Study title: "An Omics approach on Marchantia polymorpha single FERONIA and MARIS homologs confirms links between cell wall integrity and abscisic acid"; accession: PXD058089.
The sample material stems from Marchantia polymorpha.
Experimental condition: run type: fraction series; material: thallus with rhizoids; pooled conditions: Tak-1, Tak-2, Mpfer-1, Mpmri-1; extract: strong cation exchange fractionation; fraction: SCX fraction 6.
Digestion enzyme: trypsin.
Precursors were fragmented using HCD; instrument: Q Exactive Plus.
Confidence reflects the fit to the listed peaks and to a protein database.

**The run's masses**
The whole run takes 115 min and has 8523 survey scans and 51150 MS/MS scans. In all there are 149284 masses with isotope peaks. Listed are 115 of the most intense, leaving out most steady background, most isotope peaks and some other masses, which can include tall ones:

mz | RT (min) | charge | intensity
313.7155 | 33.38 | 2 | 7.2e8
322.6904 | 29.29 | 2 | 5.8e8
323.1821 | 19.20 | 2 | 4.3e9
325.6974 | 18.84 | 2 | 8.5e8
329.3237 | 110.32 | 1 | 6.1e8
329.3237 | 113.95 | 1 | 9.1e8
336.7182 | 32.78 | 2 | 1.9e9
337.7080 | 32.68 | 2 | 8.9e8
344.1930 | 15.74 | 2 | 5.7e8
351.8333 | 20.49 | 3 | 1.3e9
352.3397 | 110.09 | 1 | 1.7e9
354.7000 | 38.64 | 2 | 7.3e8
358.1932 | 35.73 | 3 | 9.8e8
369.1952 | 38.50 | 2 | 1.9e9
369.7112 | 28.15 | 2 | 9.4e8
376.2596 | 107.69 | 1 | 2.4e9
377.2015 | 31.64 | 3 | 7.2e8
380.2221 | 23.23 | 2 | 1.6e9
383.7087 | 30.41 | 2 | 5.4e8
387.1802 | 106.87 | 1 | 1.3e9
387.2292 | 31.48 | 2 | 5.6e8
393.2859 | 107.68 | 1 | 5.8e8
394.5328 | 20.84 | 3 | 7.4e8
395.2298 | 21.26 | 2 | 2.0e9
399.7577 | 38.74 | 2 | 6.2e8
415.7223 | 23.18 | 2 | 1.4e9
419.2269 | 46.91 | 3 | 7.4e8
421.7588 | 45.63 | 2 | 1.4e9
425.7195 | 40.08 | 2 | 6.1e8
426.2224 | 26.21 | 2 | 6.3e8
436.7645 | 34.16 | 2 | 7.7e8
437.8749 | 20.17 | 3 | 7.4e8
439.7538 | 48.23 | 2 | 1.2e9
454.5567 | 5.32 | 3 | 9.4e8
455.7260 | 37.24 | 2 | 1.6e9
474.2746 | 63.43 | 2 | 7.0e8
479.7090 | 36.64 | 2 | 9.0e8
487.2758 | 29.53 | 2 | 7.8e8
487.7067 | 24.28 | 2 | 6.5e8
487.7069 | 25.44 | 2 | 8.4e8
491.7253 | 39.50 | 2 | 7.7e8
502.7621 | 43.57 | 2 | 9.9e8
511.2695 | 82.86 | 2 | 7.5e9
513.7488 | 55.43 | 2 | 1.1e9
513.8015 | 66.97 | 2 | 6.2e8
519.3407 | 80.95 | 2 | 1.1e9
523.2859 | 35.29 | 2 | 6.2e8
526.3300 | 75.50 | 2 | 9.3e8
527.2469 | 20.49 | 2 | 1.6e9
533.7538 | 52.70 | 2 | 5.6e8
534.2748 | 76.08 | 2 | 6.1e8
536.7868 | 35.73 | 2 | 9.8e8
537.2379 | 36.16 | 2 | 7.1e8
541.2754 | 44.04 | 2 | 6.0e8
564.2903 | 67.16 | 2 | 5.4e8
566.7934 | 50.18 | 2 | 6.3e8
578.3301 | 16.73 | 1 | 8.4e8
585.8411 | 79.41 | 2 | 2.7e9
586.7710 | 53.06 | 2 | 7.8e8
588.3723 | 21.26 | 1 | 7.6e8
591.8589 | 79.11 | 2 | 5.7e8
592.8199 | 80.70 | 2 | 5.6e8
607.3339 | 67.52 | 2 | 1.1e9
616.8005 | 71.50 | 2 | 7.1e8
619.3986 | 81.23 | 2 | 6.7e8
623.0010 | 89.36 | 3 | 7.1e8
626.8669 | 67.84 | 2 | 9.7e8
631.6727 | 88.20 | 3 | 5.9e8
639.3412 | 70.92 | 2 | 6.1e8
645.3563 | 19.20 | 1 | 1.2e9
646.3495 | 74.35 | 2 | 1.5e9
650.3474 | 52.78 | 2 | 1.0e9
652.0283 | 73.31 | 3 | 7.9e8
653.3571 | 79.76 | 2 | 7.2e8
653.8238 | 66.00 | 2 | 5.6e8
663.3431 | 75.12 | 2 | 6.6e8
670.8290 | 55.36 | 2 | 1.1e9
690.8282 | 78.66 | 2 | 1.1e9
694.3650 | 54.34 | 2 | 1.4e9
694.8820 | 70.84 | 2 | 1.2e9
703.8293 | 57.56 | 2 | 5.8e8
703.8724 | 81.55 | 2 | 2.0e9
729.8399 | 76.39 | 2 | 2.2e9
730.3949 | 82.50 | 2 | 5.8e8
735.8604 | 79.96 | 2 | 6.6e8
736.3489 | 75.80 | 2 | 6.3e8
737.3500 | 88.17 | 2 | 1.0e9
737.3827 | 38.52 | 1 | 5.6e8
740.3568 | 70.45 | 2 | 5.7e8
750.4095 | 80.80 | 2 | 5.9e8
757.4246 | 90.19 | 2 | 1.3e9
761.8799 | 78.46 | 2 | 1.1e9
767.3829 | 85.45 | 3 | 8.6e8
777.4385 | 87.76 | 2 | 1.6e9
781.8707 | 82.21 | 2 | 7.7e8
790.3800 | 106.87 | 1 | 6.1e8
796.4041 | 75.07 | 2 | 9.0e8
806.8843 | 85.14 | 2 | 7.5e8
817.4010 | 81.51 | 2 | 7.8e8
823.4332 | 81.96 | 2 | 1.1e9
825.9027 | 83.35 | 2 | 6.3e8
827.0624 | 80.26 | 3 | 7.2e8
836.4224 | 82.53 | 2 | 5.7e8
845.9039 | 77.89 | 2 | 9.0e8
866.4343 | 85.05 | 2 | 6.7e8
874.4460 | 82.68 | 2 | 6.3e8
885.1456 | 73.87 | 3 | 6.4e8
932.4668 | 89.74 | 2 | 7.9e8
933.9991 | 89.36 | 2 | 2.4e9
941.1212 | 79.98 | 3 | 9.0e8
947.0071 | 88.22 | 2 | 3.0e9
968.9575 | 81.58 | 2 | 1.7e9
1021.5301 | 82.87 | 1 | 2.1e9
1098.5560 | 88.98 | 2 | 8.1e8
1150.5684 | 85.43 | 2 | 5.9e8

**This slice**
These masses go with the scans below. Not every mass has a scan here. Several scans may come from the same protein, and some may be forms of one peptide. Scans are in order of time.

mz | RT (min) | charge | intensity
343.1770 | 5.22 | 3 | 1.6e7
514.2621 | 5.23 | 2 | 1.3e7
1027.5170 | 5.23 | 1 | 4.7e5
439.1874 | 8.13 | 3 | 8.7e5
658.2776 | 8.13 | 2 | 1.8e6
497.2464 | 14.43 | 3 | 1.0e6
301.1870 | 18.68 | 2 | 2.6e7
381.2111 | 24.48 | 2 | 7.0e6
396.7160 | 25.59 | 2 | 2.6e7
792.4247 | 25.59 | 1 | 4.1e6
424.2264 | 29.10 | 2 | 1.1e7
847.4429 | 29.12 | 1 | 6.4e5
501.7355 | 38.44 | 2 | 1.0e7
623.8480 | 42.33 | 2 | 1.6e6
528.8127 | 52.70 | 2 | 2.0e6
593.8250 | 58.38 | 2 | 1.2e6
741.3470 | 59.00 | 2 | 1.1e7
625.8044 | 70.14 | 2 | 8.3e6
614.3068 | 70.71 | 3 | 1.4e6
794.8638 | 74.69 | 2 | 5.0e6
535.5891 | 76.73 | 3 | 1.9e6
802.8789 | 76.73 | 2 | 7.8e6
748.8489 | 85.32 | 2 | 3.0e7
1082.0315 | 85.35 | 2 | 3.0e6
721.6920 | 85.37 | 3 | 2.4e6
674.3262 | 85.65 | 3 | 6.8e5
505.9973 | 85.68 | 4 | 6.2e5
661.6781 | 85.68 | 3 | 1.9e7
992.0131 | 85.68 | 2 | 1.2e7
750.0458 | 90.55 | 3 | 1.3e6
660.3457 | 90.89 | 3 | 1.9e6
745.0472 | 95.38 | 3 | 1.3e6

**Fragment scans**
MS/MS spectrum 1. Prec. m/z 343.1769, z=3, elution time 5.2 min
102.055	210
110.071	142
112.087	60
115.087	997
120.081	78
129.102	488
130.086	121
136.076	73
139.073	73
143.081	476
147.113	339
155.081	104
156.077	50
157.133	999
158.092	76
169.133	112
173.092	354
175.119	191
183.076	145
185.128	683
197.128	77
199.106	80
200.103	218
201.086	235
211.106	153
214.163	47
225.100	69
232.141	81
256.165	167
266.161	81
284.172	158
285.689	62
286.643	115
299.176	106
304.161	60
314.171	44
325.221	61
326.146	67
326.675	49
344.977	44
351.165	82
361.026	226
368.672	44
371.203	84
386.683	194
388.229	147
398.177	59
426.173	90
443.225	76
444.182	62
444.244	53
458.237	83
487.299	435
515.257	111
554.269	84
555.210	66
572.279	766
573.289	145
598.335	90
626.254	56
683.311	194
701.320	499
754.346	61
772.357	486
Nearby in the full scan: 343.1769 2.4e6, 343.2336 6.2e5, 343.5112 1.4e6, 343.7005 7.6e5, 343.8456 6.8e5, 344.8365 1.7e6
Assignments: 147.113 = y1 +K | 284.172 = y2 +H | 371.203 = y3 +S | 458.237 = y4 +S | 515.257 = y5 +G | 572.279 = y6 +G | 286.643 = y6++ | 701.320 = y7 +E | 351.165 = y7++ | 772.357 = y8 +A | 386.683 = y8++ | 443.225 = y9++ +L | 143.081 = b2 +AA | 256.165 = b3 +L | 129.102 = y1-H2O | 130.086 = y1-NH3 | 266.161 = y2-H2O | 554.269 = y6-H2O | 683.311 = y7-H2O | 754.346 = y8-H2O | 115.087 = a2 | 157.133 = int(AL-CO) | 173.092 = int(AE-CO) | 183.076 = int(AE-H2O) | 185.128 = int(AL) | 201.086 = int(AE) | 225.100 = int(SH) | 314.171 = int(LAE) | 102.055 = Imm-E | 110.071 = Imm-H
Sequences that fit:
1. AALAEGGSSHK	0.99

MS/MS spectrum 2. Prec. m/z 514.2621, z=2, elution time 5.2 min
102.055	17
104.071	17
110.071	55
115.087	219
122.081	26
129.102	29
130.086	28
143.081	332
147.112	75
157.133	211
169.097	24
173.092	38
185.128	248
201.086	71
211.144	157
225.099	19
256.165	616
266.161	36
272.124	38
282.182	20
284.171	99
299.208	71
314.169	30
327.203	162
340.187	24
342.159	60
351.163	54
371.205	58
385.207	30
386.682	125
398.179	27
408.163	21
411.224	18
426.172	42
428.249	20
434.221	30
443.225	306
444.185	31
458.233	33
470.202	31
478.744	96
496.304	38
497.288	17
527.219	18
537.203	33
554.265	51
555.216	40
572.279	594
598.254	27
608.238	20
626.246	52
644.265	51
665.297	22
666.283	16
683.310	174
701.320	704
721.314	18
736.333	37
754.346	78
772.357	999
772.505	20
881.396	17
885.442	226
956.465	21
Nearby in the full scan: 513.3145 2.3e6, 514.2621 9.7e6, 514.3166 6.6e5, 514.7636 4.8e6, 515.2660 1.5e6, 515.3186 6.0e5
The same neutral mass as scan 1, at another charge and at about the same time. Shared peaks include scan 1's y3, y4, y6, y7, y7++, y8, y8++ and y9++.
Assignments: 147.112 = y1 +K | 284.171 = y2 +H | 371.205 = y3 +S | 458.233 = y4 +S | 572.279 = y6 +GG | 701.320 = y7 +E | 351.163 = y7++ | 772.357 = y8 +A | 386.682 = y8++ | 885.442 = y9 +L | 443.225 = y9++ | 478.744 = y10++ +A | 143.081 = b2 +AA | 256.165 = b3 +L | 327.203 = b4 +A | 129.102 = y1-H2O | 130.086 = y1-NH3 | 266.161 = y2-H2O | 554.265 = y6-H2O | 683.310 = y7-H2O | 342.159 = y7-H2O++ | 754.346 = y8-H2O | 434.221 = y9-H2O++ | 115.087 = a2 | 299.208 = a4 | 157.133 = int(AL-CO) | 173.092 = int(AE-CO) | 185.128 = int(AL) | 201.086 = int(AE) | 225.099 = int(SH) | 314.169 = int(LAE) | 385.207 = int(ALAE) | 102.055 = Imm-E | 110.071 = Imm-H
Sequences that fit:
1. AALAEGGSSHK	0.99

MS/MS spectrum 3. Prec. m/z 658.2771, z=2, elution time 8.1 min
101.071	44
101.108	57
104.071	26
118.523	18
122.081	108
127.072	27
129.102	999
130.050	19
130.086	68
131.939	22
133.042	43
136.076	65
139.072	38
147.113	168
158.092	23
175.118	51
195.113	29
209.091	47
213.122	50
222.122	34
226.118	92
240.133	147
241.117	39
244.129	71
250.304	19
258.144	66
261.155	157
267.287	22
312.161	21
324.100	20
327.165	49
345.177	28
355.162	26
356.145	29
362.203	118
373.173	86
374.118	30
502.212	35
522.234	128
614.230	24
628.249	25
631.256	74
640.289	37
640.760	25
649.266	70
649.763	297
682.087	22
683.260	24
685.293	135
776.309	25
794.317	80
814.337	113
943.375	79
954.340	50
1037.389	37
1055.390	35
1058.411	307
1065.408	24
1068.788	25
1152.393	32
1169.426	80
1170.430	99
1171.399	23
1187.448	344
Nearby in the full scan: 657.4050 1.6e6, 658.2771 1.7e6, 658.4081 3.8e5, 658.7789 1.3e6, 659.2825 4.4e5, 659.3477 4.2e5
Assignments: 147.113 = y1 +K | 261.155 = y2 +N | 362.203 = y3 +T | 522.234 = y4 +C(+57.02) | 685.293 = y5 +Y | 814.337 = y6 +E | 943.375 = y7 +E | 1058.411 = y8 +D | 1187.448 = y9 +E | 258.144 = b2 +KE | 373.173 = b3 +D | 502.212 = b4 +E | 631.256 = b5 +E | 794.317 = b6 +Y | 954.340 = b7 +C(+57.02) | 1055.390 = b8 +T | 1169.426 = b9 +N | 129.102 = y1-H2O | 130.086 = y1-NH3 | 244.129 = y2-NH3 | 1170.430 = y9-NH3 | 240.133 = b2-H2O | 241.117 = b2-NH3 | 355.162 = b3-H2O | 356.145 = b3-NH3 | 614.230 = b5-NH3 | 776.309 = b6-H2O | 1037.389 = b8-H2O | 1152.393 = b9-NH3 | 101.108 = a1 | 345.177 = a3 | 649.266 = precursor-H2O++ | 649.763 = precursor-NH3++ | 324.100 = int(YC(+57.02)) | 374.118 = int(EDE) | 133.042 = Imm-C(cam) | 136.076 = Imm-Y
Sequences that fit:
1. KEDEEYC(+57.02)TNK	0.99

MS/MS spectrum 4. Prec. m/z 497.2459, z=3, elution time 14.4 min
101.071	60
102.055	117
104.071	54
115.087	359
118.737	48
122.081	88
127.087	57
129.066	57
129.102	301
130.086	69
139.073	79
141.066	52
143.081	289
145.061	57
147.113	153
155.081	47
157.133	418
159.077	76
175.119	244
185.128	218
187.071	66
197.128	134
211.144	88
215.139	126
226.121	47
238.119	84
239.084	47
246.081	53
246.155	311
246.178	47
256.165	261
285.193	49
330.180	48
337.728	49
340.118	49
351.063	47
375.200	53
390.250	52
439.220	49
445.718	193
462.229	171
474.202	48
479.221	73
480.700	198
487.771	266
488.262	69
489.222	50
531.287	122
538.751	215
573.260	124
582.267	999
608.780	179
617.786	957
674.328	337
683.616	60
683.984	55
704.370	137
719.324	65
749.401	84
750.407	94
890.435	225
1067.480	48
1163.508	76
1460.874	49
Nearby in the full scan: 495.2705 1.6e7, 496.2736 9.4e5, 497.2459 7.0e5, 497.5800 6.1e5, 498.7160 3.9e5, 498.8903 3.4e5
Assignments: 175.119 = y1 +R | 246.155 = y2 +A | 375.200 = y3 +E | 462.229 = y4 +S | 704.370 = y6 +NK | 890.435 = y8 +GE | 445.718 = y8++ | 538.751 = y10++ +GE | 582.267 = y11++ +S | 617.786 = y12++ +A | 674.328 = y13++ +L | 143.081 = b2 +AA | 256.165 = b3 +L | 573.260 = y11-H2O++ | 608.780 = y12-H2O++ | 115.087 = a2 | 141.066 = int(AS-H2O) | 145.061 = int(SG) | 157.133 = int(AL-CO) | 159.077 = int(AS) | 185.128 = int(AL) | 187.071 = int(GE) | 102.055 = Imm-E
Sequences that fit:
1. AALASGEGENKSEAR	0.99

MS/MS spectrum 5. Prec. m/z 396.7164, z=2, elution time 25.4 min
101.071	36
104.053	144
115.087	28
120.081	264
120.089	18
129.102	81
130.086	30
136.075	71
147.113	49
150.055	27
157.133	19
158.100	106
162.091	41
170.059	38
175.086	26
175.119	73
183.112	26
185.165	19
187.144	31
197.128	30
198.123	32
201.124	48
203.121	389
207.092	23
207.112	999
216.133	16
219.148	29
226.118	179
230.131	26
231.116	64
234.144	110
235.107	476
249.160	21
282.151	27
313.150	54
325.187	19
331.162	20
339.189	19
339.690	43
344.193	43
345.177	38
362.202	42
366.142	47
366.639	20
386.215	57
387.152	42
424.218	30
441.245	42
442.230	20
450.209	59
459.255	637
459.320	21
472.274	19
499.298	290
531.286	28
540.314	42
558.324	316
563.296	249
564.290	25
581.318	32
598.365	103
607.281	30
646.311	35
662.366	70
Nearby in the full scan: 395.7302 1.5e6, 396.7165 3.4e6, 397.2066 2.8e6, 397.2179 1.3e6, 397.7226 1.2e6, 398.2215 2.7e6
Assignments: 147.113 = y1 +K | 234.144 = y2 +S | 362.202 = y3 +Q | 459.255 = y4 +P | 230.131 = y4++ | 558.324 = y5 +V | 235.107 = b2 +SF | 129.102 = y1-H2O | 130.086 = y1-NH3 | 216.133 = y2-H2O | 344.193 = y3-H2O | 345.177 = y3-NH3 | 441.245 = y4-H2O | 442.230 = y4-NH3 | 540.314 = y5-H2O | 207.112 = a2 | 197.128 = int(VP) | 198.123 = int(PQ-CO) | 226.118 = int(PQ) | 313.150 = int(PQS) | 325.187 = int(VPQ) | 101.071 = Imm-Q | 120.081 = Imm-F
Sequences that fit:
1. SFVPQSK	0.99

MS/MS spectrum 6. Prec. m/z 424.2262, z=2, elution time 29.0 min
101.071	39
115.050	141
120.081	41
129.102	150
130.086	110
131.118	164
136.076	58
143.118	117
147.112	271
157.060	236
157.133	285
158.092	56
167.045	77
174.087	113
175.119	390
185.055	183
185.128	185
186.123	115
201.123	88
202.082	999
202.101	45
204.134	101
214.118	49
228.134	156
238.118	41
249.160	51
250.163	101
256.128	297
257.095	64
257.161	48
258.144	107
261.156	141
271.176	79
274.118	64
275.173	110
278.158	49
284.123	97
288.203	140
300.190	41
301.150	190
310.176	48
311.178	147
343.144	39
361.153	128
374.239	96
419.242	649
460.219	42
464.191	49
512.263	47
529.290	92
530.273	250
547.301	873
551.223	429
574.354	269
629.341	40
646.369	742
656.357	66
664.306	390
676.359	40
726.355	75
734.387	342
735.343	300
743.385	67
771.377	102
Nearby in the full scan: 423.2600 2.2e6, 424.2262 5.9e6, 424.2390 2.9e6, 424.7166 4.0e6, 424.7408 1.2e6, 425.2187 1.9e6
Assignments: 175.119 = y1 +R | 288.203 = y2 +L | 419.242 = y3 +M | 547.301 = y4 +Q | 646.369 = y5 +V | 202.082 = b2 +SN | 301.150 = b3 +V | 158.092 = y1-NH3 | 271.176 = y2-NH3 | 529.290 = y4-H2O | 530.273 = y4-NH3 | 629.341 = y5-NH3 | 743.385 = y6-NH3 | 185.055 = b2-NH3 | 284.123 = b3-NH3 | 174.087 = a2 | 186.123 = int(NV-CO) | 214.118 = int(NV) | 228.134 = int(VQ) | 101.071 = Imm-Q
Sequences that fit:
1. SNVQMLR	0.99

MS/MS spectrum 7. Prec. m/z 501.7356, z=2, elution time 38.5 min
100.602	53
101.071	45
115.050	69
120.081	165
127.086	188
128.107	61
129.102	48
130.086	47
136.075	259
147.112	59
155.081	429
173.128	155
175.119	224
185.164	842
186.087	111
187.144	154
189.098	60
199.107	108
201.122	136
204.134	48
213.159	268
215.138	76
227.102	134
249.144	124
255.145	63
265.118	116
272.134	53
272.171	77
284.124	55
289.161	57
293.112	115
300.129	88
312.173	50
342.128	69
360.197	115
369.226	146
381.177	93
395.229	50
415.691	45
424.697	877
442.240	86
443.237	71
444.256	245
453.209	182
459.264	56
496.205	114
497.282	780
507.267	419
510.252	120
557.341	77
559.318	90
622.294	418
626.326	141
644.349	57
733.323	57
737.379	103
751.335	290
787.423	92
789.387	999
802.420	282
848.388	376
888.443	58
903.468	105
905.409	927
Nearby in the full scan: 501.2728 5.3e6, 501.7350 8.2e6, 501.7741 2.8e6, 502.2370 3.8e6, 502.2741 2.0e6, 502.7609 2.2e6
Assignments: 175.119 = y1 +R | 289.161 = y2 +N | 360.197 = y3 +A | 507.267 = y4 +F | 622.294 = y5 +D | 751.335 = y6 +E | 848.388 = y7 +P | 424.697 = y7++ | 905.409 = y8 +G | 453.209 = y8++ | 155.081 = b2 +PG | 381.177 = b4 +PE | 496.205 = b5 +D | 272.134 = y2-NH3 | 733.323 = y6-H2O | 415.691 = y7-H2O++ | 127.086 = a2 | 186.087 = int(AN) | 199.107 = int(PE-CO) | 227.102 = int(PE) | 284.124 = int(GPE) | 342.128 = int(PED) | 120.081 = Imm-F
Sequences that fit:
1. PGPEDFANR	0.99

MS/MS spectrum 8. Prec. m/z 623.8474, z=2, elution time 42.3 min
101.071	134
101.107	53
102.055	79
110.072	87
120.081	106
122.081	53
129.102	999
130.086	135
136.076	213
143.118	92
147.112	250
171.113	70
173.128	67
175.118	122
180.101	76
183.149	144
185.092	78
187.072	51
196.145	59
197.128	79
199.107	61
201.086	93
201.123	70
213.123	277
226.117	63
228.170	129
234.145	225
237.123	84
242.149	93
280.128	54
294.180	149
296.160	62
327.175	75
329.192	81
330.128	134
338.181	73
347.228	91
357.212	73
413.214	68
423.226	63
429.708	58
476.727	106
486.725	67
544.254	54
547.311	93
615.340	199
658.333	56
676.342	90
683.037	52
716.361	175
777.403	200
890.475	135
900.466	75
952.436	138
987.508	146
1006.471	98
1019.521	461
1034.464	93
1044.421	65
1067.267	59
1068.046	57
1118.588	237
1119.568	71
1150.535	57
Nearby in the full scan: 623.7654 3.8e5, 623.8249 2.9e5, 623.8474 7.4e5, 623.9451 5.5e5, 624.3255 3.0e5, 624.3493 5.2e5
Assignments: 147.112 = y1 +K | 234.145 = y2 +S | 347.228 = y3 +L | 547.311 = y5 +AE | 676.342 = y6 +E | 777.403 = y7 +T | 890.475 = y8 +I | 1019.521 = y9 +E | 1118.588 = y10 +V | 228.170 = b2 +KV | 357.212 = b3 +E | 900.466 = b8 | 129.102 = y1-H2O | 130.086 = y1-NH3 | 658.333 = y6-H2O | 101.107 = a1 | 615.340 = precursor-NH3++ | 330.128 = int(EAE) | 102.055 = Imm-E
Sequences that fit:
1. KVEITEAELSK	0.99

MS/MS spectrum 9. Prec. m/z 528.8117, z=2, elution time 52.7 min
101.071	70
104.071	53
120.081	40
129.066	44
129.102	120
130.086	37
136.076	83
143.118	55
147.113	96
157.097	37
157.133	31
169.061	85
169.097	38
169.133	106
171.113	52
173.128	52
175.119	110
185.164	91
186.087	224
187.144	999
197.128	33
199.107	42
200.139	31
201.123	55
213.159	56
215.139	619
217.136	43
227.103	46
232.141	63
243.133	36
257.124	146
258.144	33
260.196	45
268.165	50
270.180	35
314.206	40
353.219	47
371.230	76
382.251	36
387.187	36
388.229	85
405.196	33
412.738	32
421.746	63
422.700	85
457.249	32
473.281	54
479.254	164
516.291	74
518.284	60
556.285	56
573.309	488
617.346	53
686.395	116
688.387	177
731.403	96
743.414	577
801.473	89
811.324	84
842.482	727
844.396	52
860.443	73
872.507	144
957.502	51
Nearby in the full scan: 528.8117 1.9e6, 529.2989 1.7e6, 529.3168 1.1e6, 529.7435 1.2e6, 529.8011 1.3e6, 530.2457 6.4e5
Assignments: 175.119 = y1 +R | 232.141 = y2 +G | 388.229 = y4 +GV | 516.291 = y5 +Q | 573.309 = y6 +G | 686.395 = y7 +I | 743.414 = y8 +G | 842.482 = y9 +V | 421.746 = y9++ | 215.139 = b2 +TI | 314.206 = b3 +V | 371.230 = b4 +G | 556.285 = y6-NH3 | 197.128 = b2-H2O | 353.219 = b4-H2O | 187.144 = a2 | 129.102 = int(VG-CO) | 143.118 = int(GI-CO) | 157.097 = int(VG) | 171.113 = int(GI) | 185.164 = int(IV-CO) | 186.087 = int(GQ) | 213.159 = int(IV) | 270.180 = int(IVG) | 101.071 = Imm-Q
Sequences that fit:
1. TIVGIGQGVGR	0.99

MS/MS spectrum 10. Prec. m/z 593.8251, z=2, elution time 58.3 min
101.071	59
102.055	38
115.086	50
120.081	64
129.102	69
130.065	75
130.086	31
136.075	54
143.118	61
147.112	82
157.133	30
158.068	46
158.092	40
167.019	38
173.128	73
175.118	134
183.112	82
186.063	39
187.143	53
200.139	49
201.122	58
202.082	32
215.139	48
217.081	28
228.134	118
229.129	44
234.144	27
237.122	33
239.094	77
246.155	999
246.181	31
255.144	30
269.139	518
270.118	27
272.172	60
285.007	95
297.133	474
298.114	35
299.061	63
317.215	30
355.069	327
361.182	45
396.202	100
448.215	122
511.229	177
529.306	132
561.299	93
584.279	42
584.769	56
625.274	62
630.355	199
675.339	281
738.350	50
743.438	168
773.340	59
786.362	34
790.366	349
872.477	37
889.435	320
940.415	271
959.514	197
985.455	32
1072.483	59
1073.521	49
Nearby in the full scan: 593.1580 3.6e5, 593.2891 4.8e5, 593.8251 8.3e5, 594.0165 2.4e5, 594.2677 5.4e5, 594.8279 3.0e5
Assignments: 175.118 = y1 +R | 272.172 = y2 +P | 529.306 = y5 +GSI | 630.355 = y6 +T | 743.438 = y7 +L | 872.477 = y8 +E | 959.514 = y9 +S | 228.134 = b2 +LN | 158.092 = y1-NH3 | 255.144 = y2-NH3 | 200.139 = a2 | 102.055 = Imm-E
Sequences that fit:
1. LNSELTGSIPR	0.99

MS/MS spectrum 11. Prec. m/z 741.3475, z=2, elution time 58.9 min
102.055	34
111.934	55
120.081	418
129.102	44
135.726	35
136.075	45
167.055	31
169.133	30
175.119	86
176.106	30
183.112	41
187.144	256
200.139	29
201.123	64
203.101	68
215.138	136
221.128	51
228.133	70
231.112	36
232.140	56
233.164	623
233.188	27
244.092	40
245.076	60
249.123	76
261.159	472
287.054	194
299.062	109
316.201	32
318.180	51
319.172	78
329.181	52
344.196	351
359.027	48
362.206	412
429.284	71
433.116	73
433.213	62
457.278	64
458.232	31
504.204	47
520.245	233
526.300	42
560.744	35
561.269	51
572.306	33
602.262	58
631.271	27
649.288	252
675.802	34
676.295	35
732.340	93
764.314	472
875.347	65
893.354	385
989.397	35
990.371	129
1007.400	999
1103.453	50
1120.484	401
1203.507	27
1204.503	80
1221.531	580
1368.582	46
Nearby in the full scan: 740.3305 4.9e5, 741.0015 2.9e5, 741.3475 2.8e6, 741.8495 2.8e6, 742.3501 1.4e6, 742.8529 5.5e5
Assignments: 175.119 = y1 +R | 232.140 = y2 +G | 319.172 = y3 +S | 433.213 = y4 +N | 520.245 = y5 +S | 649.288 = y6 +E | 764.314 = y7 +D | 893.354 = y8 +E | 1007.400 = y9 +N | 504.204 = y9++ | 1120.484 = y10 +L | 560.744 = y10++ | 1221.531 = y11 +T | 261.159 = b2 +LF | 362.206 = b3 +T | 631.271 = y6-H2O | 875.347 = y8-H2O | 989.397 = y9-H2O | 990.371 = y9-NH3 | 1103.453 = y10-NH3 | 1204.503 = y11-NH3 | 602.262 = y11-H2O++ | 675.802 = y12-H2O++ | 676.295 = y12-NH3++ | 344.196 = b3-H2O | 457.278 = b4-H2O | 572.306 = b5-NH3 | 233.164 = a2 | 732.340 = precursor-H2O++ | 187.144 = int(TL-CO) | 200.139 = int(LN-CO) | 215.138 = int(TL) | 221.128 = int(FT-CO) | 228.133 = int(LN) | 231.112 = int(FT-H2O) | 244.092 = int(NE) | 245.076 = int(ED) | 249.123 = int(FT) | 329.181 = int(TLN) | 102.055 = Imm-E | 120.081 = Imm-F
Sequences that fit:
1. LFTLNEDESNSGR	0.99

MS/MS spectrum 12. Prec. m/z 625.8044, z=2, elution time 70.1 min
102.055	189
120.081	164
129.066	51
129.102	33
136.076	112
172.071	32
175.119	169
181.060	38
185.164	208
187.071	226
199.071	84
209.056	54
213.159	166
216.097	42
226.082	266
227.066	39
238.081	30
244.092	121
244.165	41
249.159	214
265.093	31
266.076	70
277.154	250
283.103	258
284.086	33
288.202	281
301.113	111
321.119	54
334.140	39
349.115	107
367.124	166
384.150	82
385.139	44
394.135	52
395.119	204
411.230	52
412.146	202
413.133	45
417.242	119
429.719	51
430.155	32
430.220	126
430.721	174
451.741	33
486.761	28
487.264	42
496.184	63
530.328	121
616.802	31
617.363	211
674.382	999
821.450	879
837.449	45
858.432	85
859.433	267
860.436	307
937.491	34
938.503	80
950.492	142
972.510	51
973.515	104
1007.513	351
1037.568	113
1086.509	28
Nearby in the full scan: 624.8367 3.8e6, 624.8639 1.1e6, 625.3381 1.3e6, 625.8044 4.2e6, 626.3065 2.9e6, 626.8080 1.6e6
Assignments: 175.119 = y1 +R | 288.202 = y2 +L | 417.242 = y3 +E | 530.328 = y4 +L | 617.363 = y5 +S | 674.382 = y6 +G | 821.450 = y7 +F | 411.230 = y7++ | 950.492 = y8 +E | 1007.513 = y9 +G | 244.092 = b2 +EN | 301.113 = b3 +G | 430.155 = b4 +E | 226.082 = b2-H2O | 227.066 = b2-NH3 | 283.103 = b3-H2O | 284.086 = b3-NH3 | 412.146 = b4-H2O | 413.133 = b4-NH3 | 102.055 = a1 | 216.097 = a2 | 616.802 = precursor-H2O++ | 172.071 = int(NG) | 187.071 = int(GE) | 334.140 = int(GEF) | 120.081 = Imm-F
Sequences that fit:
1. ENGEFGSLELR	0.99

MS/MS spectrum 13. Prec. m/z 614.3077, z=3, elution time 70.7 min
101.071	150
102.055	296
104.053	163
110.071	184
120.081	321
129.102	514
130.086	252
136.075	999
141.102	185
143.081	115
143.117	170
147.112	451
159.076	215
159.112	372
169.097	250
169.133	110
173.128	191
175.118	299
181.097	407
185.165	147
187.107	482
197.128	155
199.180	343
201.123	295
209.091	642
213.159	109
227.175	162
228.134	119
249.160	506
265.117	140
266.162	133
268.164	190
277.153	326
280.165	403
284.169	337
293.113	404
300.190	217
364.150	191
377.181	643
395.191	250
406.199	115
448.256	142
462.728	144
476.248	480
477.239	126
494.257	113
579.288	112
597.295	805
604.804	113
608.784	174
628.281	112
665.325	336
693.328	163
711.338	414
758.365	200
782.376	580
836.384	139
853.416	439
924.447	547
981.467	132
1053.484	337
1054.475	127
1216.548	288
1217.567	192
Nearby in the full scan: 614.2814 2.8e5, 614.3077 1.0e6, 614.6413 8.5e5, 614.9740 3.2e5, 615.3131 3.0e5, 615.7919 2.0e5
Assignments: 147.112 = y1 +K | 284.169 = y2 +H | 597.295 = y5 +PTD | 711.338 = y6 +N | 782.376 = y7 +A | 853.416 = y8 +A | 924.447 = y9 +A | 462.728 = y9++ | 1053.484 = y10 +E | 1216.548 = y11 +Y | 608.784 = y11++ | 665.325 = y12++ +L | 758.365 = y14++ +SV | 129.102 = y1-H2O | 130.086 = y1-NH3 | 579.288 = y5-H2O | 693.328 = y6-H2O | 836.384 = y8-NH3 | 209.091 = b2-H2O | 395.191 = b4-H2O | 494.257 = b5-H2O | 102.055 = a1 | 143.081 = int(AA) | 159.112 = int(VS-CO) | 169.097 = int(VS-H2O) | 169.133 = int(PV-CO) | 185.165 = int(VL-CO) | 187.107 = int(VS) | 197.128 = int(PV) | 213.159 = int(VL) | 249.160 = int(LY-CO) | 265.117 = int(YE-CO) | 277.153 = int(LY) | 293.113 = int(YE) | 300.190 = int(SVL) | 364.150 = int(YEA) | 110.071 = Imm-H | 136.075 = Imm-Y
Sequences that fit:
1. EPVSVLYEAAANPTDHK	0.99

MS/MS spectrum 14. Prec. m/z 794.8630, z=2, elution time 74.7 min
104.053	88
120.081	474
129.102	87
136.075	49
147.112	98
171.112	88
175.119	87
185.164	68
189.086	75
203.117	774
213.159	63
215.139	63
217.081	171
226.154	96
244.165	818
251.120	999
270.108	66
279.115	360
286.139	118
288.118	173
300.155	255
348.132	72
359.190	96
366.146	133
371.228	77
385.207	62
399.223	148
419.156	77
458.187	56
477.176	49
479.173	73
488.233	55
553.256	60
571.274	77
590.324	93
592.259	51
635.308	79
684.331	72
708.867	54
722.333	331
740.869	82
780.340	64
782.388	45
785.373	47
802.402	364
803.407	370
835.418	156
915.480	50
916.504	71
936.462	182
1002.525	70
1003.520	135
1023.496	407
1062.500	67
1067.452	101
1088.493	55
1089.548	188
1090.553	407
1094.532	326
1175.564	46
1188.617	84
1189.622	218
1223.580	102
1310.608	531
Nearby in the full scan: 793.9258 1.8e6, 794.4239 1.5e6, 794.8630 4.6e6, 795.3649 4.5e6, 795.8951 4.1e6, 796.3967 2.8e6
Assignments: 147.112 = y1 +K | 244.165 = y2 +P | 359.190 = y3 +D | 488.233 = y4 +E | 635.308 = y5 +F | 722.333 = y6 +S | 835.418 = y7 +I | 936.462 = y8 +T | 1023.496 = y9 +S | 1094.532 = y10 +A | 1223.580 = y11 +E | 1310.608 = y12 +S | 279.115 = b2 +FM | 366.146 = b3 +S | 129.102 = y1-H2O | 226.154 = y2-H2O | 348.132 = b3-H2O | 477.176 = b4-H2O | 251.120 = a2 | 189.086 = int(ST) | 215.139 = int(TI) | 217.081 = int(SE) | 270.108 = int(SEA-H2O) | 288.118 = int(SEA) | 419.156 = int(MSEA) | 479.173 = int(SFED) | 104.053 = Imm-M | 120.081 = Imm-F
Sequences that fit:
1. FMSEASTISFEDPK	0.99

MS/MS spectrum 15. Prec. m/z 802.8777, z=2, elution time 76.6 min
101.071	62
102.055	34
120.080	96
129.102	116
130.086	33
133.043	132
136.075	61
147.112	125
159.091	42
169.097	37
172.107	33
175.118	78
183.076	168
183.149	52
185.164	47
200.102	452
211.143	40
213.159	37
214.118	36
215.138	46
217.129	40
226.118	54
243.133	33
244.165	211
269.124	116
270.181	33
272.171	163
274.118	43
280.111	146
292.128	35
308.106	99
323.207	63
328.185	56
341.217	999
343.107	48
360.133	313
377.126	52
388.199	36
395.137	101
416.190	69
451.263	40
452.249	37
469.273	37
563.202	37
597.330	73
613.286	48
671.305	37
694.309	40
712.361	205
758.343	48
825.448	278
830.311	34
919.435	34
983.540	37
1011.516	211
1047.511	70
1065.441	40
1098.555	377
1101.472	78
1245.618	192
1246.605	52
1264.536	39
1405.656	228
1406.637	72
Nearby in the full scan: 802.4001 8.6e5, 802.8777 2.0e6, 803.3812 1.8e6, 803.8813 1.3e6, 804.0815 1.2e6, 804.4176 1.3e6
Assignments: 147.112 = y1 +K | 244.165 = y2 +P | 341.217 = y3 +P | 469.273 = y4 +Q | 597.330 = y5 +Q | 712.361 = y6 +D | 825.448 = y7 +L | 1011.516 = y8 +W | 1098.555 = y9 +S | 1245.618 = y10 +F | 1405.656 = y11 +C(+57.02) | 200.102 = b2 +AQ | 360.133 = b3 +C(+57.02) | 1264.536 = b10 | 129.102 = y1-H2O | 130.086 = y1-NH3 | 323.207 = y3-H2O | 451.263 = y4-H2O | 452.249 = y4-NH3 | 183.076 = b2-NH3 | 343.107 = b3-NH3 | 172.107 = a2 | 226.118 = int(QP) | 274.118 = int(SW) | 280.111 = int(C(+57.02)F-CO) | 308.106 = int(C(+57.02)F) | 377.126 = int(C(+57.02)FS-H2O) | 395.137 = int(C(+57.02)FS) | 101.071 = Imm-Q | 120.080 = Imm-F | 133.043 = Imm-C(cam) | 159.091 = Imm-W
Sequences that fit:
1. AQC(+57.02)FSWLDQQPPK	0.99

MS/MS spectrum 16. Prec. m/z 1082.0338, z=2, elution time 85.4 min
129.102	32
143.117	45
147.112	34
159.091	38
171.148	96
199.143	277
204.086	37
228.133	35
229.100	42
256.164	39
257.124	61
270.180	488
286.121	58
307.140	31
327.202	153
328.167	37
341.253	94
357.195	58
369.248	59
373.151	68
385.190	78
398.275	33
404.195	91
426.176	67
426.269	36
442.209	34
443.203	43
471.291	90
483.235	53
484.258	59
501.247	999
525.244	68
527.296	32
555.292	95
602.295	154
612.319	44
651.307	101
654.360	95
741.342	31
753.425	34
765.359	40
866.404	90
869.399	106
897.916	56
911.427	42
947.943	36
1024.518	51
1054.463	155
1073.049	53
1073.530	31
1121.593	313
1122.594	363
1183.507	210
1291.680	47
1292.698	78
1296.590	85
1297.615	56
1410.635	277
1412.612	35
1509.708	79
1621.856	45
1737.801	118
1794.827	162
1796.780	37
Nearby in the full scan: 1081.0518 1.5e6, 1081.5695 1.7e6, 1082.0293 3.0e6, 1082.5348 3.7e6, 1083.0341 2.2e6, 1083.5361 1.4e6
Assignments: 147.112 = y1 +K | 307.140 = y2 +C(+57.02) | 404.195 = y3 +P | 501.247 = y4 +P | 602.295 = y5 +T | 765.359 = y6 +Y | 866.404 = y7 +T | 1054.463 = y9 +GM | 1183.507 = y10 +E | 1296.590 = y11 +I | 1410.635 = y12 +N | 1509.708 = y13 +V | 1737.801 = y15 +PM | 869.399 = y15++ | 1794.827 = y16 +G | 897.916 = y16++ | 199.143 = b2 +VV | 270.180 = b3 +A | 369.248 = b4 +V | 426.269 = b5 +G | 654.360 = b7 +PM | 753.425 = b8 +V | 129.102 = y1-H2O | 483.235 = y4-H2O | 171.148 = a2 | 341.253 = a4 | 398.275 = a5 | 228.133 = int(NI) | 229.100 = int(PM) | 286.121 = int(GPM) | 327.202 = int(VNI) | 328.167 = int(PMV) | 385.190 = int(VGPM) | 442.209 = int(PMVN) | 555.292 = int(PMVNI)
Sequences that fit:
1. VVAVGPMVNIEGMTYTPPC(+57.02)K	0.99

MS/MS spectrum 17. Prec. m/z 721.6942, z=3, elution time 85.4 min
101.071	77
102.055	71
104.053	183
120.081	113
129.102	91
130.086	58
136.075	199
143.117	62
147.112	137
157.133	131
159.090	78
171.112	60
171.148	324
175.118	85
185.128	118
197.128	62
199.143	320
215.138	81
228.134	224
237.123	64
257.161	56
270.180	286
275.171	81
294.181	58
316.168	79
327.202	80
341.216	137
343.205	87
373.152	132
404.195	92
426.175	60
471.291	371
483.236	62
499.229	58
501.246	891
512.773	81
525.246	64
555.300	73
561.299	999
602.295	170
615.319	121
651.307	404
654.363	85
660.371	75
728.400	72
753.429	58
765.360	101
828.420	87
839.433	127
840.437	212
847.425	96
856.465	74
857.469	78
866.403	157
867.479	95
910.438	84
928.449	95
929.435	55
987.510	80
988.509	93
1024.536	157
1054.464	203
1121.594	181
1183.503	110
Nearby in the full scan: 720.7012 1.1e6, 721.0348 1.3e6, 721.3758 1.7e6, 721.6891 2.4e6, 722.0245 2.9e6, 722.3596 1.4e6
The same neutral mass as scan 16, at another charge and at about the same time. Recurring here: that scan's y1, y3, y4, y5, y6, y7, y9 and y10.
Assignments: 147.112 = y1 +K | 404.195 = y3 +PC(+57.02) | 501.246 = y4 +P | 602.295 = y5 +T | 765.360 = y6 +Y | 866.403 = y7 +T | 499.229 = y8++ +M | 1054.464 = y9 +G | 1183.503 = y10 +E | 199.143 = b2 +VV | 270.180 = b3 +A | 654.363 = b7 | 753.429 = b8 +V | 867.479 = b9 +N | 129.102 = y1-H2O | 130.086 = y1-NH3 | 483.236 = y4-H2O | 171.148 = a2 | 228.134 = int(AVG) | 327.202 = int(VNI) | 102.055 = Imm-E | 104.053 = Imm-M | 136.075 = Imm-Y
Sequences that fit:
1. VVAVGPMVNIEGMTYTPPC(+57.02)K	0.99
Likely co-fragmented peptide: QQWVSELGLPPVGNADPVQK [z=3] - 275.171 = y2 | 471.291 = y4 | 828.420 = y8 | 928.449 = b8 | 1024.536 = y10 | 1121.594 = y11

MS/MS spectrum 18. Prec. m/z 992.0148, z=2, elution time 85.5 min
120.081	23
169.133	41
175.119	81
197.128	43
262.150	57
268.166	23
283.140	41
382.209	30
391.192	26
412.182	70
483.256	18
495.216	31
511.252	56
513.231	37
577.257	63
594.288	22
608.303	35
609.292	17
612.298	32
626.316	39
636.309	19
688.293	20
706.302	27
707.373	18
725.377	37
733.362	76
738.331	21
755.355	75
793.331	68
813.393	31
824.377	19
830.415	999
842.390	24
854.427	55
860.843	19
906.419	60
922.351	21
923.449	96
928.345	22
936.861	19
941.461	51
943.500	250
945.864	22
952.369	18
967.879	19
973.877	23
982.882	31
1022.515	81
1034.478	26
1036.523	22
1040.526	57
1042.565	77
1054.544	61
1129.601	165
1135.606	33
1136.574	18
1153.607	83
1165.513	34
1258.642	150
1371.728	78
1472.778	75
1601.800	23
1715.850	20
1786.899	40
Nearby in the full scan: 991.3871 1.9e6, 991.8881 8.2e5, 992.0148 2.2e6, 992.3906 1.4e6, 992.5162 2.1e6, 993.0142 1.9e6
Assignments: 175.119 = y1 +R | 636.309 = y5 | 733.362 = y6 +P | 830.415 = y7 +P | 943.500 = y8 +L | 1042.565 = y9 +V | 1129.601 = y10 +S | 1258.642 = y11 +E | 1371.728 = y12 +L | 1472.778 = y13 +T | 1715.850 = y15 +NE | 1786.899 = y16 +A | 197.128 = b2 +VP | 268.166 = b3 +A | 382.209 = b4 +N | 511.252 = b5 +E | 612.298 = b6 +T | 725.377 = b7 +L | 854.427 = b8 +E | 941.461 = b9 +S | 1040.526 = b10 +V | 1153.607 = b11 +L | 813.393 = y7-NH3 | 594.288 = b6-H2O | 707.373 = b7-H2O | 923.449 = b9-H2O | 1022.515 = b10-H2O | 1135.606 = b11-H2O | 1136.574 = b11-NH3 | 169.133 = a2 | 483.256 = a5 | 283.140 = int(PAN) | 412.182 = int(PANE) | 513.231 = int(PANET) | 626.316 = int(PANETL) | 120.081 = Imm-F
Sequences that fit:
1. VPANETLESVLPPGFQER	0.98

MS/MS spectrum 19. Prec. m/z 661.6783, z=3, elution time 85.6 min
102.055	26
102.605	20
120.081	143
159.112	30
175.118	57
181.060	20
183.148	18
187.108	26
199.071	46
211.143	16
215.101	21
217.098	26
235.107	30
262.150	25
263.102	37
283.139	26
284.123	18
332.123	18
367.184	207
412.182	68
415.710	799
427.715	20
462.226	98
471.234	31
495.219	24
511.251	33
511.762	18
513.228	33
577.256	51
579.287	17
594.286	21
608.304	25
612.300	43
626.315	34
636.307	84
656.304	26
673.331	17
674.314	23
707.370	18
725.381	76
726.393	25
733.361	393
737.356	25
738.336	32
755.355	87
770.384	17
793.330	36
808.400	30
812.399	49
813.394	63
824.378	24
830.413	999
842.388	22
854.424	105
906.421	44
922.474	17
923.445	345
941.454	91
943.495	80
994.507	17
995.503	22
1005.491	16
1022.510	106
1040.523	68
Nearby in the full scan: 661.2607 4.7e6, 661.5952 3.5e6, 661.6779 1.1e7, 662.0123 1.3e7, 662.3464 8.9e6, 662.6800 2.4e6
The same neutral mass as scan 18, at another charge and at about the same time. Shared peaks include scan 18's b8, b9, b10, y1, y5, y6, y7 and y8.
Assignments: 175.118 = y1 +R | 579.287 = y4 +FQE | 636.307 = y5 +G | 733.361 = y6 +P | 367.184 = y6++ | 830.413 = y7 +P | 415.710 = y7++ | 943.495 = y8 +L | 511.251 = b5 | 612.300 = b6 +T | 725.381 = b7 +L | 854.424 = b8 +E | 941.454 = b9 +S | 1040.523 = b10 +V | 812.399 = y7-H2O | 813.394 = y7-NH3 | 594.286 = b6-H2O | 707.370 = b7-H2O | 923.445 = b9-H2O | 1022.510 = b10-H2O | 159.112 = int(SV-CO) | 183.148 = int(LP-CO) | 187.108 = int(SV) | 211.143 = int(LP) | 283.139 = int(PAN) | 412.182 = int(PANE) | 513.228 = int(PANET) | 626.315 = int(PANETL) | 656.304 = int(PPGFQE) | 102.055 = Imm-E | 120.081 = Imm-F
Sequences that fit:
1. VPANETLESVLPPGFQER	0.99

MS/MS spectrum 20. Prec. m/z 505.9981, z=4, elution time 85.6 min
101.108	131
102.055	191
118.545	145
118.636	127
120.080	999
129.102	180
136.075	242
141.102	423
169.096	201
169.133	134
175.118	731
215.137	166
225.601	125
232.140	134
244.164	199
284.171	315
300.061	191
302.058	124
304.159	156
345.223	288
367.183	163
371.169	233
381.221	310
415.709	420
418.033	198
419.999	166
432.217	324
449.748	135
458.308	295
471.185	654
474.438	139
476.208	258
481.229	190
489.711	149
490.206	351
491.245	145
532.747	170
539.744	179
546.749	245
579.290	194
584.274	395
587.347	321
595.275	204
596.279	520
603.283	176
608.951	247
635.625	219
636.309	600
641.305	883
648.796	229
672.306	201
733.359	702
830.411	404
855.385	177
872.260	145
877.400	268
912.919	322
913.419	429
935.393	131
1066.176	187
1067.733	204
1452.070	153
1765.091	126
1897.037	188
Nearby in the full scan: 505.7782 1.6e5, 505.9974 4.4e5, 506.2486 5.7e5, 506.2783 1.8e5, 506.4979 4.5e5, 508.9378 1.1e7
Relative to scan 18, this peptide measures about 37.95 Da heavier. The peaks in common include scan 18's y1, y5, y6 and y7.
Assignments: 175.118 = y1 +R | 304.159 = y2 +E | 432.217 = y3 +Q | 579.290 = y4 +F | 636.309 = y5 +G | 733.359 = y6 +P | 367.183 = y6++ | 830.411 = y7 +P | 415.709 = y7++ | 648.796 = y11++ | 877.400 = y15++ | 912.919 = y16++ +A | 481.229 = y17++++ +P | 595.275 = b6-NH3 | 169.133 = a2 | 102.055 = Imm-E | 120.080 = Imm-F | 913.419 = y16++ isotope
Sequences that fit:
1. VPANETLESVLPPGFQER plus a potassium ion in place of a proton (+37.956 Da), site not determined	0.90

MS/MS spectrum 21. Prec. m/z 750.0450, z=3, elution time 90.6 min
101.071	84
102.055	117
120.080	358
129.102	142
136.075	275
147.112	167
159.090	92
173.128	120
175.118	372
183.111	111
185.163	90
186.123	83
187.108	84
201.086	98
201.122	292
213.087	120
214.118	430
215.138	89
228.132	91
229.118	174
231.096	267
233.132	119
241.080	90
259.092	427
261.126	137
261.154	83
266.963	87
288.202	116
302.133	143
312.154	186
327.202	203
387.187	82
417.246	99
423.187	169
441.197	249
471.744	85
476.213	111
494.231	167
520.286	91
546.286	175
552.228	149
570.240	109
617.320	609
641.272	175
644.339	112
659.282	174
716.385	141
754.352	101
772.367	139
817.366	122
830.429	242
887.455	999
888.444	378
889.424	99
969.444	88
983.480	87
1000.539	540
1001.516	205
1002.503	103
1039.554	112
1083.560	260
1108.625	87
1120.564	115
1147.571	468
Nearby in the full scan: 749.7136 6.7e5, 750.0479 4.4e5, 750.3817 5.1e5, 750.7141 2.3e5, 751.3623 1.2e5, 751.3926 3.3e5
Assignments: 175.118 = y1 +R | 288.202 = y2 +L | 417.246 = y3 +E | 546.286 = y4 +E | 617.320 = y5 +A | 716.385 = y6 +V | 830.429 = y7 +N | 887.455 = y8 +G | 1000.539 = y9 +I | 1147.571 = y10 +M(+15.99) | 259.092 = b2 +EE | 659.282 = b6 | 772.367 = b7 +I | 241.080 = b2-H2O | 441.197 = b4-H2O | 570.240 = b5-H2O | 641.272 = b6-H2O | 754.352 = b7-H2O | 969.444 = b9-H2O | 102.055 = a1 | 231.096 = a2 | 173.128 = int(VT-CO) | 183.111 = int(VT-H2O) | 186.123 = int(NV-CO) | 201.086 = int(EA) | 201.122 = int(VT) | 214.118 = int(NV) | 215.138 = int(TL) | 228.132 = int(IN) | 229.118 = int(EV) | 233.132 = int(LM(+15.99)-CO) | 261.126 = int(LM(+15.99)) | 302.133 = int(TEA) | 476.213 = int(NTLM(+15.99))
Sequences that fit:
1. EEVTEAINTLM(+15.99)IGNVAEELR at M+1	0.99

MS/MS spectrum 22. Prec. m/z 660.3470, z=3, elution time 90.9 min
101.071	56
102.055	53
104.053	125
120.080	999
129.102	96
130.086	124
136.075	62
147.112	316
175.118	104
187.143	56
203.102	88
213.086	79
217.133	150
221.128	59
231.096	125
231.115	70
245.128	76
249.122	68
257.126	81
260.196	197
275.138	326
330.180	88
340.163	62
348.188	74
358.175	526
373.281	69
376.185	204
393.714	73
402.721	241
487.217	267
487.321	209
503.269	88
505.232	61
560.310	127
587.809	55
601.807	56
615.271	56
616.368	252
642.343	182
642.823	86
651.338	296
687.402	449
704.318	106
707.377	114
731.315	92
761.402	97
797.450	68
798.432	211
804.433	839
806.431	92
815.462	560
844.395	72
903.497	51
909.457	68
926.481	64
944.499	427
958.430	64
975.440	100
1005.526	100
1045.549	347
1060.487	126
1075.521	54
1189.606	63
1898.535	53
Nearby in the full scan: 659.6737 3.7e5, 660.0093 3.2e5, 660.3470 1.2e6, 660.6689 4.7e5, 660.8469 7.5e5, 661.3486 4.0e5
Assignments: 175.118 = y1 +R | 560.310 = y5 | 707.377 = y6 +F | 804.433 = y7 +P | 402.721 = y7++ | 903.497 = y8 +V | 731.315 = b7 | 844.395 = b8 +L | 975.440 = b9 +M | 393.714 = y7-H2O++ | 330.180 = int(MVV) | 101.071 = Imm-Q | 102.055 = Imm-E | 104.053 = Imm-M | 120.080 = Imm-F
Sequences that fit:
1. SSADEQLLMVVPFTGQVR at M+2	0.90

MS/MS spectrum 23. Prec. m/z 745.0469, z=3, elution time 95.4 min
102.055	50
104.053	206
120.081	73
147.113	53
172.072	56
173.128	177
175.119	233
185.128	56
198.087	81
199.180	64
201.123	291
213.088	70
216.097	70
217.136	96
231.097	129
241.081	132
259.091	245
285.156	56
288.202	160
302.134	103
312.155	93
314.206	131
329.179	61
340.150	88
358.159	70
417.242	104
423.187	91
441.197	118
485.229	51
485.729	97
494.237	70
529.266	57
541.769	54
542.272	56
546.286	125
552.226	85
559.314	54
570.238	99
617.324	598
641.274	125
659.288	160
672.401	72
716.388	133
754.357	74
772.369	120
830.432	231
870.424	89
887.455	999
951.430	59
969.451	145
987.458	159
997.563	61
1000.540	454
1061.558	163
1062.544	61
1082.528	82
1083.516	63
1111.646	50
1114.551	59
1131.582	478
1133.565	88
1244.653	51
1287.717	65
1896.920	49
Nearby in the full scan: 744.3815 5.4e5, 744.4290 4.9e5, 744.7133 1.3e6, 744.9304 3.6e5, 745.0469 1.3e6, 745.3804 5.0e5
Assignments: 175.119 = y1 +R | 288.202 = y2 +L | 417.242 = y3 +E | 546.286 = y4 +E | 617.324 = y5 +A | 716.388 = y6 +V | 830.432 = y7 +N | 887.455 = y8 +G | 1000.540 = y9 +I | 1131.582 = y10 +M | 1244.653 = y11 +L | 259.091 = b2 +EE | 358.159 = b3 +V | 659.288 = b6 +TEA | 772.369 = b7 +I | 987.458 = b9 +NT | 529.266 = y4-NH3 | 870.424 = y8-NH3 | 1114.551 = y10-NH3 | 241.081 = b2-H2O | 340.150 = b3-H2O | 441.197 = b4-H2O | 570.238 = b5-H2O | 641.274 = b6-H2O | 754.357 = b7-H2O | 969.451 = b9-H2O | 1082.528 = b10-H2O | 1083.516 = b10-NH3 | 102.055 = a1 | 231.097 = a2 | 172.072 = int(GN) | 173.128 = int(VT-CO) | 185.128 = int(AI) | 198.087 = int(NT-H2O) | 201.123 = int(VT) | 216.097 = int(NT) | 285.156 = int(IGN) | 302.134 = int(TEA) | 329.179 = int(INT) | 104.053 = Imm-M
Sequences that fit:
1. EEVTEAINTLMIGNVAEELR at M+2	0.99

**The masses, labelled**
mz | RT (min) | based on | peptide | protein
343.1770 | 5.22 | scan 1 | AALAEGGSSHK | Glycosyltransferase (A0A176VVU5)
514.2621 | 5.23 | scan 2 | AALAEGGSSHK | Glycosyltransferase (A0A176VVU5)
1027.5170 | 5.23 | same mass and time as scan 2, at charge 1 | AALAEGGSSHK | Glycosyltransferase (A0A176VVU5)
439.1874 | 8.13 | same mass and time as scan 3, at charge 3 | KEDEEYC(+57.02)TNK | Glycosyltransferase (A0A176VVU5)
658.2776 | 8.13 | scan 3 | KEDEEYC(+57.02)TNK | Glycosyltransferase (A0A176VVU5)
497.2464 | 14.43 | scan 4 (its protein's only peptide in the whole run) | AALASGEGENKSEAR | RRM domain-containing protein (A0A176VXT8) (rests on one peptide)
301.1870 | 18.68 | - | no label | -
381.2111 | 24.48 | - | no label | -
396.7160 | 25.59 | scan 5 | SFVPQSK | Glycosyltransferase (A0A176VVU5)
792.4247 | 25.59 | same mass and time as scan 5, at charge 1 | SFVPQSK | Glycosyltransferase (A0A176VVU5)
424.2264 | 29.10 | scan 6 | SNVQMLR | Glycosyltransferase (A0A176VVU5)
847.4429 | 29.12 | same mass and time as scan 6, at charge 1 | SNVQMLR | Glycosyltransferase (A0A176VVU5)
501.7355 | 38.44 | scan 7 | PGPEDFANR | Glycosyltransferase (A0A176VVU5)
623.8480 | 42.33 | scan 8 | KVEITEAELSK | ethanolamine kinase (A0A176VY64)
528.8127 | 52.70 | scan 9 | TIVGIGQGVGR | PITH domain-containing protein (A0AAF6BFI5)
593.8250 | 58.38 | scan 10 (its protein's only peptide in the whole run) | LNSELTGSIPR | Leucine-rich repeat-containing N-terminal plant-type domain-containing protein (A0A176VRB7) (rests on one peptide)
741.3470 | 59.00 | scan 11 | LFTLNEDESNSGR | PITH domain-containing protein (A0AAF6BFI5)
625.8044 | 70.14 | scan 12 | ENGEFGSLELR | Glycosyltransferase (A0A176VVU5)
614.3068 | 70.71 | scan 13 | EPVSVLYEAAANPTDHK | PITH domain-containing protein (A0AAF6BFI5)
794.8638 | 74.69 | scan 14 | FMSEASTISFEDPK | ethanolamine kinase (A0A176VY64)
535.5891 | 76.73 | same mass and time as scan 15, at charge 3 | AQC(+57.02)FSWLDQQPPK | Glycosyltransferase (A0A176VVU5)
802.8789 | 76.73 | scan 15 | AQC(+57.02)FSWLDQQPPK | Glycosyltransferase (A0A176VVU5)
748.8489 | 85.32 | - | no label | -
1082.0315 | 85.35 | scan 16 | VVAVGPMVNIEGMTYTPPC(+57.02)K | Glycosyltransferase (A0A176VVU5)
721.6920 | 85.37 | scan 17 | VVAVGPMVNIEGMTYTPPC(+57.02)K | Glycosyltransferase (A0A176VVU5)
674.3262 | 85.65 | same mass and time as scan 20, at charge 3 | VPANETLESVLPPGFQER, carrying a potassium ion in place of a proton (+37.956 Da) at an undetermined site | Glycosyltransferase (A0A176VVU5)
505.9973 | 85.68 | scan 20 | VPANETLESVLPPGFQER, carrying a potassium ion in place of a proton (+37.956 Da) at an undetermined site | Glycosyltransferase (A0A176VVU5)
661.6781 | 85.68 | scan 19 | VPANETLESVLPPGFQER | Glycosyltransferase (A0A176VVU5)
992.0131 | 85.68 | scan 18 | VPANETLESVLPPGFQER | Glycosyltransferase (A0A176VVU5)
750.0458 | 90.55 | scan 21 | EEVTEAINTLM(+15.99)IGNVAEELR at M+1 | Glycosyltransferase (A0A176VVU5)
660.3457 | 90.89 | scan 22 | SSADEQLLMVVPFTGQVR at M+2 | PITH domain-containing protein (A0AAF6BFI5)
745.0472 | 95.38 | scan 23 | EEVTEAINTLMIGNVAEELR at M+2 | Glycosyltransferase (A0A176VVU5)

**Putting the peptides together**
- Scans 1, 2, 3, 5, 6, 7, 12, 15, 16, 17, 18, 19, 20, 21 and 23: 10 peptides of Glycosyltransferase (AXG93_2415s1120, A0A176VVU5). These scans cover residues 65-75, 91-99, 249-268, 275-287, 325-342, 352-358, 415-424, 428-454 and 459-469 of its 483 residues.
- Scans 8 and 14: 2 peptides of ethanolamine kinase (AXG93_4368s2090, A0A176VY64). These scans cover residues 163-176 and 285-295 of its 357 residues.
- Scans 9, 11, 13 and 22: 4 peptides of PITH domain-containing protein (Mp_5g06260, A0AAF6BFI5). These scans cover residues 44-56, 75-92 and 190-217 of its 220 residues.